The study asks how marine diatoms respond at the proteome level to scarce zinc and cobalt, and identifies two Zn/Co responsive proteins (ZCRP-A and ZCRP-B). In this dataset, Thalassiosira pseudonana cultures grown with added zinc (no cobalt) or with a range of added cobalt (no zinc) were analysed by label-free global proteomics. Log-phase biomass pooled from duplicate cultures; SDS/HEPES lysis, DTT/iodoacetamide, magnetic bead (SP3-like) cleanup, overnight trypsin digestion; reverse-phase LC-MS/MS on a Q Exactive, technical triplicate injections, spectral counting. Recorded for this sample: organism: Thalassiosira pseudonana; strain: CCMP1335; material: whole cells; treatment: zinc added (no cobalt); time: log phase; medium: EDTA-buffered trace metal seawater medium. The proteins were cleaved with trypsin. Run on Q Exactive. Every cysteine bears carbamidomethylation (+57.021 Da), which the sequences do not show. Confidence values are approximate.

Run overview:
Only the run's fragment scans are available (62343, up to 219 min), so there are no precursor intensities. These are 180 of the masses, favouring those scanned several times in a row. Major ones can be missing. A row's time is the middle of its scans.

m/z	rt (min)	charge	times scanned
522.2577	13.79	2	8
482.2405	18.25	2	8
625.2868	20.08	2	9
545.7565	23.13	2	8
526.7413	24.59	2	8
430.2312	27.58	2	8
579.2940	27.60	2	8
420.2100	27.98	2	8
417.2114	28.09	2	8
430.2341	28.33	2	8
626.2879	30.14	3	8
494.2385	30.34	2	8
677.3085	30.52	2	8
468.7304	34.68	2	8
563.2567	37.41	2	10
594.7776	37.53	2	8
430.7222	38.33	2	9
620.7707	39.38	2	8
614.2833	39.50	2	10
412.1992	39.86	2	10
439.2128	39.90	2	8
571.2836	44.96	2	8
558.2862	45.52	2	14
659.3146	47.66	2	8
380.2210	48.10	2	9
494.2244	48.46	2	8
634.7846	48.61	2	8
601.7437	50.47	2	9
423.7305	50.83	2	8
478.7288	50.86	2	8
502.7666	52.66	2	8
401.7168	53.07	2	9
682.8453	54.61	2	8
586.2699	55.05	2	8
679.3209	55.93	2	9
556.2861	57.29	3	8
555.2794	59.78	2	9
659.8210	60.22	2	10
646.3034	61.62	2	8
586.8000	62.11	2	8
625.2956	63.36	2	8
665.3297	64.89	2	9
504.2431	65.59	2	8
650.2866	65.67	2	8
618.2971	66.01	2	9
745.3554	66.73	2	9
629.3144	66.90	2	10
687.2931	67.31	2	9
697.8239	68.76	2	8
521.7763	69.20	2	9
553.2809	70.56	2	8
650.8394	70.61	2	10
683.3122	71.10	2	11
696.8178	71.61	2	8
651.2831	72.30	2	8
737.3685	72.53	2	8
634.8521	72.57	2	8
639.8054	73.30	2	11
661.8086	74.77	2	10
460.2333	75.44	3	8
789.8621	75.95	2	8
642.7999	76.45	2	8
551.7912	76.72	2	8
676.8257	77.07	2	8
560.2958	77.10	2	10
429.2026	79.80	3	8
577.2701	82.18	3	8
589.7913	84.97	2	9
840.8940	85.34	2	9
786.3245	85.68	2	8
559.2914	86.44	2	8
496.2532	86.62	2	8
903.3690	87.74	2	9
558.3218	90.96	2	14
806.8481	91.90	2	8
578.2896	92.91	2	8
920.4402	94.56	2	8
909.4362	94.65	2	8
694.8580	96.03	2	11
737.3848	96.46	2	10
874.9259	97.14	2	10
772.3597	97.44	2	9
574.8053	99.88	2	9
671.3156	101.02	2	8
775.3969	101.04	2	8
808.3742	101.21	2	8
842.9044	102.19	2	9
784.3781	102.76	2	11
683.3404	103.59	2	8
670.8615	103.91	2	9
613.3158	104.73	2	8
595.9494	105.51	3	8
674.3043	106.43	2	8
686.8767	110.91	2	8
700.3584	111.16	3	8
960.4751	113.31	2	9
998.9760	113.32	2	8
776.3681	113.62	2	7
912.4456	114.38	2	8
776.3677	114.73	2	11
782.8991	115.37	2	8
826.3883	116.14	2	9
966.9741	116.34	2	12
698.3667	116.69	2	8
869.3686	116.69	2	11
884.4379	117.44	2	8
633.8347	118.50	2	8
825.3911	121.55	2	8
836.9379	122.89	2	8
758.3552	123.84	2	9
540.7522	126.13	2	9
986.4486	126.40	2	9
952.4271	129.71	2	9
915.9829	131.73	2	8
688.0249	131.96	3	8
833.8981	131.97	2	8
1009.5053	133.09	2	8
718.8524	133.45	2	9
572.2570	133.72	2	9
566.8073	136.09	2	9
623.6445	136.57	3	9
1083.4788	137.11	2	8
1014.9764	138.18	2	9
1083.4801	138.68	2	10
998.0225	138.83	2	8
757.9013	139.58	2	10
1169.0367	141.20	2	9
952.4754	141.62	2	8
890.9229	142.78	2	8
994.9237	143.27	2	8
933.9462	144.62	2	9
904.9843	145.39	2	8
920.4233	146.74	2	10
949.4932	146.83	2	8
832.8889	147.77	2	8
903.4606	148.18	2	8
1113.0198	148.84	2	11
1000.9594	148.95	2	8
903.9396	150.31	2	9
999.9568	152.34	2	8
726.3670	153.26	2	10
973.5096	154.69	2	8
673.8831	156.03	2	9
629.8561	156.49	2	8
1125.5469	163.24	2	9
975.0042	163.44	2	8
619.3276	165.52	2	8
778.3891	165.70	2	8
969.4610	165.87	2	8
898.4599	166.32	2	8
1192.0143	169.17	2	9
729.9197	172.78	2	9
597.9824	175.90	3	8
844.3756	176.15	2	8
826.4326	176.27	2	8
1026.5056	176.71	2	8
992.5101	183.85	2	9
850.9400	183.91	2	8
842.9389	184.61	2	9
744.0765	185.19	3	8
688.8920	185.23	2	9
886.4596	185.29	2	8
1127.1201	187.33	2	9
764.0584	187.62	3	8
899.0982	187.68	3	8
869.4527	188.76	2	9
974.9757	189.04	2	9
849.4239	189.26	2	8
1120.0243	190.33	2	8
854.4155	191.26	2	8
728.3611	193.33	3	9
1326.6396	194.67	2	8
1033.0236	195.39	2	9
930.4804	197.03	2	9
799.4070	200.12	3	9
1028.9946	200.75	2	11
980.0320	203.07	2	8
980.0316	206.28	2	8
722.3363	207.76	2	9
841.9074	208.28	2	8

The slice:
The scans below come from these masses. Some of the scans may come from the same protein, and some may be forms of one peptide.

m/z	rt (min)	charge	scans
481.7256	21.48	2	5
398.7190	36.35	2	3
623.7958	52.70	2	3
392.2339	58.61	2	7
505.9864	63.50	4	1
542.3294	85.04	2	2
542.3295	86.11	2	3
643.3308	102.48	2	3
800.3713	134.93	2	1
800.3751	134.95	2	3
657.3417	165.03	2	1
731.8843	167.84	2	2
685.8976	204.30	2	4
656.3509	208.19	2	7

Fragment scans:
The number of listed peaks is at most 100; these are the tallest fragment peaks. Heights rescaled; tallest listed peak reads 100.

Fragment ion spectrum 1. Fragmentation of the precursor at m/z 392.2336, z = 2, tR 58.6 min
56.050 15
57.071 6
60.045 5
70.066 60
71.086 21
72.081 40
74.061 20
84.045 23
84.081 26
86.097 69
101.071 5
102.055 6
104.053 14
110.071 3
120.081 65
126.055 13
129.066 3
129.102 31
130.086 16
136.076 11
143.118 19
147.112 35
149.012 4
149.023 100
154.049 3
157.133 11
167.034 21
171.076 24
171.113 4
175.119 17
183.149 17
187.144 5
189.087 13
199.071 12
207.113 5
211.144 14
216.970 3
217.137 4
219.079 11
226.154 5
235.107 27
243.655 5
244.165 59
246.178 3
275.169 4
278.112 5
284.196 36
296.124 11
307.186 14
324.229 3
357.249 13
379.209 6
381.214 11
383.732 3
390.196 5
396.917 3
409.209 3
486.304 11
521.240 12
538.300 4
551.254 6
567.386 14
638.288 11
Peptide candidates: unassigned

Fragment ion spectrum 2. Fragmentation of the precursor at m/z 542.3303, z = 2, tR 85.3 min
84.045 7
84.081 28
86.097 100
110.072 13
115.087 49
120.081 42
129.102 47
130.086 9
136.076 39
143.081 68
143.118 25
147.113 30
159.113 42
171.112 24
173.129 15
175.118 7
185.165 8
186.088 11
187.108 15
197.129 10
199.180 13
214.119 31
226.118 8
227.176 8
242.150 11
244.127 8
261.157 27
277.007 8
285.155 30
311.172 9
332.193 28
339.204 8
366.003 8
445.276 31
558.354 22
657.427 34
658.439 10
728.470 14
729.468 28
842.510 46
Peptide candidates:
1. AAVNAVILANK - 0.99
Source protein: non-specific serine/threonine protein kinase (MLK1, B8C8L4, Thalassiosira pseudonana)
Fragment ions: K-NH3 immonium (84.081), L/I immonium (86.097), a2 (115.087), y1-H2O (129.102), y1-NH3 (130.086), b2 (143.081), internal AV-CO (143.118), y1 (147.113), internal AV (171.112), internal NA (186.088), internal IL-CO (199.180), internal VN (214.119), internal IL (227.176), b3 (242.150), y2-NH3 (244.127), y2 (261.157), internal AVN (285.155), y3 (332.193), y4 (445.276), y5 (558.354), y6 (657.427), y7 (728.470), y8 (842.510)

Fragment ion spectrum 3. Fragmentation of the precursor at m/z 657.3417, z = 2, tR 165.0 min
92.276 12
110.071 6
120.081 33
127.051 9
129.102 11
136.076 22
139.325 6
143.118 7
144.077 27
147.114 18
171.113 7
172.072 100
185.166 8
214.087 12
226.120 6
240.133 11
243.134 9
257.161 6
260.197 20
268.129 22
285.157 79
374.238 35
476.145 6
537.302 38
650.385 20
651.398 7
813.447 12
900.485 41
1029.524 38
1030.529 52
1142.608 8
Peptide candidates:
1. NGLESYLYNLK - 0.99
Source protein: Heat shock protein/chaperone (hsp70_4, B8BWB9, Thalassiosira pseudonana)
Fragment ions: y1-H2O (129.102), Y immonium (136.076), internal GL-CO (143.118), a2 (144.077), y1 (147.114), internal GL (171.113), b2 (172.072), internal LE (243.134), a3 (257.161), y2 (260.197), b3-NH3 (268.129), b3 (285.157), y3 (374.238), y4 (537.302), y5 (650.385), y6 (813.447), y7 (900.485), y8 (1029.524), y9 (1142.608)

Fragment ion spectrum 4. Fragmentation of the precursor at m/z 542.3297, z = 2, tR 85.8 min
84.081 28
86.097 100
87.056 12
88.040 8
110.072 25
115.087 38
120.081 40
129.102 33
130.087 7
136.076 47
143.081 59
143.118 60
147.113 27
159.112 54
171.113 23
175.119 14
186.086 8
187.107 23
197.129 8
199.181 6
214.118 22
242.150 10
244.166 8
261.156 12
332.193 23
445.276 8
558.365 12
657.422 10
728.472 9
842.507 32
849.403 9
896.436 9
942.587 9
Same precursor as scan 2. The peaks in common include that scan's y1, y2, y3, y4, y5, y6, y7 and y8.
Peptide candidates:
1. AAVNAVILANK - 0.99
Source protein: non-specific serine/threonine protein kinase (MLK1, B8C8L4, Thalassiosira pseudonana)
Fragment ions: K-NH3 immonium (84.081), L/I immonium (86.097), N immonium (87.056), a2 (115.087), y1-H2O (129.102), y1-NH3 (130.087), b2 (143.081), internal AV-CO (143.118), y1 (147.113), internal AV (171.113), internal NA (186.086), internal VN (214.118), b3 (242.150), y2 (261.156), y3 (332.193), y4 (445.276), y5 (558.365), y6 (657.422), y7 (728.472), y8 (842.507)

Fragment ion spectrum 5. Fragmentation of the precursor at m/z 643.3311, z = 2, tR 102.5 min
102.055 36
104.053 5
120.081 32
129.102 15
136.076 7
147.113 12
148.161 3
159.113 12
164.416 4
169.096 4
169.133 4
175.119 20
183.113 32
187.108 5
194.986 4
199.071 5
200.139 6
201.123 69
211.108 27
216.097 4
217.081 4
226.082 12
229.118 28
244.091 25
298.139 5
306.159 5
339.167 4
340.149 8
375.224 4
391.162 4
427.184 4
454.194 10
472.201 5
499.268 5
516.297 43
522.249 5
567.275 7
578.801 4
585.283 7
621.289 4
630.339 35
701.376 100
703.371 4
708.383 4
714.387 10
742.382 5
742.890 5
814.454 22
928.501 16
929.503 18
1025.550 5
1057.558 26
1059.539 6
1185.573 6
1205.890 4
Peptide candidates:
1. EVENIANPIMR - 0.99
Source protein: Heat shock protein/chaperone (hsp70_4, B8BWB9, Thalassiosira pseudonana)
Fragment ions: a1 (102.055), M immonium (104.053), y1 (175.119), a2 (201.123), b2-H2O (211.108), internal EN-CO (216.097), internal EN-H2O (226.082), b2 (229.118), internal EN (244.091), y2 (306.159), b3-H2O (340.149), b4-H2O (454.194), b4 (472.201), y4-NH3 (499.268), y4 (516.297), b5-H2O (567.275), y10(2+) (578.801), b5 (585.283), y5 (630.339), y6 (701.376), y7 (814.454), y8 (928.501), y8 M+1 (929.503), y9 (1057.558)

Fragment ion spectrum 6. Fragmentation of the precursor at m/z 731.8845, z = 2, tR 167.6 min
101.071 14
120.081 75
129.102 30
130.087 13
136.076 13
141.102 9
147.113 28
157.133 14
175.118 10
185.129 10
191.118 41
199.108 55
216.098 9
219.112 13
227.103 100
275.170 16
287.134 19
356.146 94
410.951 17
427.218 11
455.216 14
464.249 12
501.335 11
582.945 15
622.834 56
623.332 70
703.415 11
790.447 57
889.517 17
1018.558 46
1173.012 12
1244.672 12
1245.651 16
Peptide candidates:
1. FAPEEVSAMILQK - 0.99
Source protein: Heat shock protein/chaperone (hsp70_4, B8BWB9, Thalassiosira pseudonana)
Fragment ions: Q immonium (101.071), F immonium (120.081), y1-H2O (129.102), y1-NH3 (130.087), y1 (147.113), a2 (191.118), internal PE-CO (199.108), b2 (219.112), internal PE (227.103), y2 (275.170), internal PEE (356.146), internal PEEV (455.216), y4 (501.335), y11(2+) (622.834), y11(2+) M+1 (623.332), y6 (703.415), y7 (790.447), y8 (889.517), y9 (1018.558)

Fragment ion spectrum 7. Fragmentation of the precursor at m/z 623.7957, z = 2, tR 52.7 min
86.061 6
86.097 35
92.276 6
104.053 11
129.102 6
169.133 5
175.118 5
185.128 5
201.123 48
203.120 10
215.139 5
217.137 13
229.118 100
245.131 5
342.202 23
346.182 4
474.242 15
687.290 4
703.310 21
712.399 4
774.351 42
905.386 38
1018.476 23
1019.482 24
Peptide candidates:
1. VEIMANDQGNR - 0.99
Source protein: Heat shock protein/chaperone (hsp70_4, B8BWB9, Thalassiosira pseudonana)
Fragment ions: L/I immonium (86.097), M immonium (104.053), y1 (175.118), a2 (201.123), internal IM-CO (217.137), b2 (229.118), internal IM (245.131), b3 (342.202), y3 (346.182), y4 (474.242), y6 (703.310), y7 (774.351), y8 (905.386), y9 (1018.476), y9 M+1 (1019.482)

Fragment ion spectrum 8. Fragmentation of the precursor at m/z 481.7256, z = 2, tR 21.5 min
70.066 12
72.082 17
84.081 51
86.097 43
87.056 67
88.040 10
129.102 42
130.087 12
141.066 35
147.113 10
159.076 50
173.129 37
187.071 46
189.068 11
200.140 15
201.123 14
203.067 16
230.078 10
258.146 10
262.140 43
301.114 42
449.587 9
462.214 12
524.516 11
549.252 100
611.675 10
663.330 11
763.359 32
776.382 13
Peptide candidates:
1. ADNISAEDK - 0.50
2. ADNLSAEDK - 0.50
Source protein: Heat shock protein/chaperone (hsp70_4, B8BWB9, Thalassiosira pseudonana)
Fragment ions under the best match: K-NH3 immonium (84.081), L/I immonium (86.097), N immonium (87.056), D immonium (88.040), y1-H2O (129.102), y1-NH3 (130.087), y1 (147.113), a2 (159.076), internal IS-CO (173.129), b2 (187.071), internal IS (201.123), internal DN (230.078), y2 (262.140), b3 (301.114), y4 (462.214), y5 (549.252), y7 (776.382)

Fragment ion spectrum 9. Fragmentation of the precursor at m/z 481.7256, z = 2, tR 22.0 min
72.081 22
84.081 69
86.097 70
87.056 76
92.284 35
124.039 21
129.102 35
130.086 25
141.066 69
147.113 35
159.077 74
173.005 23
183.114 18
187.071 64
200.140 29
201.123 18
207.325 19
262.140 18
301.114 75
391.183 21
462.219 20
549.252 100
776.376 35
Peptide candidates:
1. ADNISAEDK - 0.50
2. ADNLSAEDK - 0.50
Source protein: Heat shock protein/chaperone (hsp70_4, B8BWB9, Thalassiosira pseudonana)
Fragment ions under the best match: K-NH3 immonium (84.081), L/I immonium (86.097), N immonium (87.056), y1-H2O (129.102), y1-NH3 (130.086), y1 (147.113), a2 (159.077), internal IS-H2O (183.114), b2 (187.071), internal IS (201.123), y2 (262.140), b3 (301.114), y3 (391.183), y4 (462.219), y5 (549.252), y7 (776.376)

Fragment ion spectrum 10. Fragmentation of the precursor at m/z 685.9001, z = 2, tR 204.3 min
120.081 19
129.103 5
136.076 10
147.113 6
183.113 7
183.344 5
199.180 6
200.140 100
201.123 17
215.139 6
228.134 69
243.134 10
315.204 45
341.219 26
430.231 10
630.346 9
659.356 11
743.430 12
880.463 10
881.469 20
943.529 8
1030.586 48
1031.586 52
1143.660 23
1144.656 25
Peptide candidates:
1. NLISSLLTVDPAK - 0.99
Source protein: non-specific serine/threonine protein kinase (MLK1, B8C8L4, Thalassiosira pseudonana)
Fragment ions: y1-H2O (129.103), y1 (147.113), a2 (200.140), y2-NH3 (201.123), internal LT (215.139), b2 (228.134), y3 (315.204), b3 (341.219), y4 (430.231), y6 (630.346), y7 (743.430), y10 (1030.586), y10 M+1 (1031.586), y11 (1143.660), y11 M+1 (1144.656)

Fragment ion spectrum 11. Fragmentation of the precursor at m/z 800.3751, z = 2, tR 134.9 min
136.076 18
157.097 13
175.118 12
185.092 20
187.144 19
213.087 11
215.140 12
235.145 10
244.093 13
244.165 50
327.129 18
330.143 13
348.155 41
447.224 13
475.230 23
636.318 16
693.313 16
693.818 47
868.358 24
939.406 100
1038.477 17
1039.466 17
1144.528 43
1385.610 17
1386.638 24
Peptide candidates:
1. ITPSYVAFMDNGER - 0.90
Source protein: Heat shock protein/chaperone (hsp70_4, B8BWB9, Thalassiosira pseudonana)
Fragment ions: Y immonium (136.076), internal PS-CO (157.097), y1 (175.118), internal PS (185.092), a2 (187.144), b2 (215.140), internal PSY-H2O (330.143), internal PSY (348.155), internal PSYV (447.224), y4 (475.230), y12(2+) (693.313), y7 (868.358), y8 (939.406), y9 (1038.477), y12 (1385.610)

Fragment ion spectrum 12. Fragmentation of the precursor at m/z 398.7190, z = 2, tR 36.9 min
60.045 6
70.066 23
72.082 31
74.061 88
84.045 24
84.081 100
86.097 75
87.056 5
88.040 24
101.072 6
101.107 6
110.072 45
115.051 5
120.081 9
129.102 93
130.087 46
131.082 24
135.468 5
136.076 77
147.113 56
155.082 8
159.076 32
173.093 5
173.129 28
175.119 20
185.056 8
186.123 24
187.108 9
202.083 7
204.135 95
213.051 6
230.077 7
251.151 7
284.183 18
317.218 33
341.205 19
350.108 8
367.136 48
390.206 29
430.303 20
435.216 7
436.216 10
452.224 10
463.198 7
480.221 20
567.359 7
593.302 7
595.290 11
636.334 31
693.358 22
Peptide candidates:
1. DNHLLGK - 0.99
Source protein: Heat shock protein/chaperone (hsp70_4, B8BWB9, Thalassiosira pseudonana)
Fragment ions: K-NH3 immonium (84.081), L/I immonium (86.097), N immonium (87.056), a1 (88.040), K immonium (101.107), H immonium (110.072), y1-H2O (129.102), y1-NH3 (130.087), y1 (147.113), y2-H2O (186.123), y2-NH3 (187.108), a2 (202.083), y2 (204.135), b2-NH3 (213.051), b2 (230.077), internal HL (251.151), y5(2+) (284.183), y3 (317.218), y6(2+) (341.205), b3-NH3 (350.108), b3 (367.136), prec-NH3(2+) (390.206), y4 (430.303), a4 (452.224), b4-NH3 (463.198), b4 (480.221), y5 (567.359), b5 (593.302)

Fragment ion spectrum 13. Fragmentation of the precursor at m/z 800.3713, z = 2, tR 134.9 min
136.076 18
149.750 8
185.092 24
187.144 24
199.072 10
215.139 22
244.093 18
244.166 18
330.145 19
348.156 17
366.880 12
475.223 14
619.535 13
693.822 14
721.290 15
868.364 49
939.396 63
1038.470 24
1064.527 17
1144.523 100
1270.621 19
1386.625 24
Same precursor as scan 11 and at about the same time. The peaks in common include that scan's b2, y4, y7, y8 and y9.
Peptide candidates:
1. ITPSYVAFMDNGER - 0.90
Source protein: Heat shock protein/chaperone (hsp70_4, B8BWB9, Thalassiosira pseudonana)
Fragment ions: Y immonium (136.076), internal PS (185.092), a2 (187.144), b2 (215.139), internal PSY-H2O (330.145), internal PSY (348.156), y4 (475.223), y6 (721.290), y7 (868.364), y8 (939.396), y9 (1038.470)

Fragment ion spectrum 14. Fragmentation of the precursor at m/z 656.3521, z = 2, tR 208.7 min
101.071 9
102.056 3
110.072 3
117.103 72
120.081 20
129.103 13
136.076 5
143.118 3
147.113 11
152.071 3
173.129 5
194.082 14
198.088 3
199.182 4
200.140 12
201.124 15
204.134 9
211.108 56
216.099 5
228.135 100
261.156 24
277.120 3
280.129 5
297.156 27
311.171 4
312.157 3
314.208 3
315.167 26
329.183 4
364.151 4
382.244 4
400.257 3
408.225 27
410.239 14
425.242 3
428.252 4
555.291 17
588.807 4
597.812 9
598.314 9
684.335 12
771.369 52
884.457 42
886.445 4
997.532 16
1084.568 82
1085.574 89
Peptide candidates:
1. VQSLISEFFGGK - 0.99
Source protein: Heat shock protein/chaperone (hsp70_4, B8BWB9, Thalassiosira pseudonana)
Fragment ions: Q immonium (101.071), E immonium (102.056), F immonium (120.081), y1-H2O (129.103), y1 (147.113), internal SL-CO (173.129), internal QS-H2O (198.088), a2 (200.140), internal SL (201.124), y2 (204.134), b2-NH3 (211.108), internal QS (216.099), b2 (228.135), y3 (261.156), internal EF (277.120), b3-H2O (297.156), internal QSL-H2O (311.171), internal SLI (314.208), b3 (315.167), internal QSL (329.183), internal SEF (364.151), a4 (400.257), y4 (408.225), b4-H2O (410.239), b4 (428.252), y5 (555.291), y11-H2O(2+) (597.812), y11-H2O(2+) M+1 (598.314), y6 (684.335), y7 (771.369), y8 (884.457), y9 (997.532), y10 (1084.568), y10 M+1 (1085.574)

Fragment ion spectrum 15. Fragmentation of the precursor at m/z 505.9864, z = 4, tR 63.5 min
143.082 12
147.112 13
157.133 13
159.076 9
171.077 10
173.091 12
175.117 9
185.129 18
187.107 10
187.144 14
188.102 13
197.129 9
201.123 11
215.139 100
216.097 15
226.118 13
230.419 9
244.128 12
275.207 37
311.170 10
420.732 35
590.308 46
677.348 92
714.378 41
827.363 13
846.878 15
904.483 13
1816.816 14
Peptide candidates:
1. NTLDDDEKADNISAEDKK - 0.90
Source protein: Heat shock protein/chaperone (hsp70_4, B8BWB9, Thalassiosira pseudonana)
Fragment ions: y1 (147.112), internal SA (159.076), y3-NH3(2+) (187.107), internal TL-CO (187.144), a2 (188.102), internal TL-H2O (197.129), internal IS (201.123), internal TL (215.139), b2 (216.097), internal DK (244.128), y2 (275.207), b3-H2O (311.170), y5 (590.308), y6 (677.348), y15(2+) (846.878)

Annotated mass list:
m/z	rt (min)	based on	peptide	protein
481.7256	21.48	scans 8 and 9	ADNISAEDK (I or L uncertain)	Heat shock protein/chaperone (B8BWB9)
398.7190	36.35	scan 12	DNHLLGK	Heat shock protein/chaperone (B8BWB9)
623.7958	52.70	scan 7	VEIMANDQGNR	Heat shock protein/chaperone (B8BWB9)
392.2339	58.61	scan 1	unknown	-
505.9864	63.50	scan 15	NTLDDDEKADNISAEDKK	Heat shock protein/chaperone (B8BWB9)
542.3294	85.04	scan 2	AAVNAVILANK	MLK1
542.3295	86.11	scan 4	AAVNAVILANK	MLK1
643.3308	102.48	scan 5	EVENIANPIMR	Heat shock protein/chaperone (B8BWB9)
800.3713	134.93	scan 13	ITPSYVAFMDNGER	Heat shock protein/chaperone (B8BWB9)
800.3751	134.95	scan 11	ITPSYVAFMDNGER	Heat shock protein/chaperone (B8BWB9)
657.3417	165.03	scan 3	NGLESYLYNLK	Heat shock protein/chaperone (B8BWB9)
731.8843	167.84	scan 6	FAPEEVSAMILQK	Heat shock protein/chaperone (B8BWB9)
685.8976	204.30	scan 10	NLISSLLTVDPAK	MLK1
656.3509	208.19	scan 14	VQSLISEFFGGK	Heat shock protein/chaperone (B8BWB9)

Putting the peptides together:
- Scans 2, 4 and 10: 2 peptides of non-specific serine/threonine protein kinase (MLK1, B8C8L4, Thalassiosira pseudonana). These scans cover residues 267-279 and 322-332 of its 344 residues.
- Scans 3, 5, 6, 7, 8, 9, 11, 12, 13, 14 and 15: 9 peptides of Heat shock protein/chaperone (hsp70_4, B8BWB9, Thalassiosira pseudonana). These scans cover residues 39-63, 128-140, 359-370, 465-471, 553-581 and 611-621 of its 644 residues.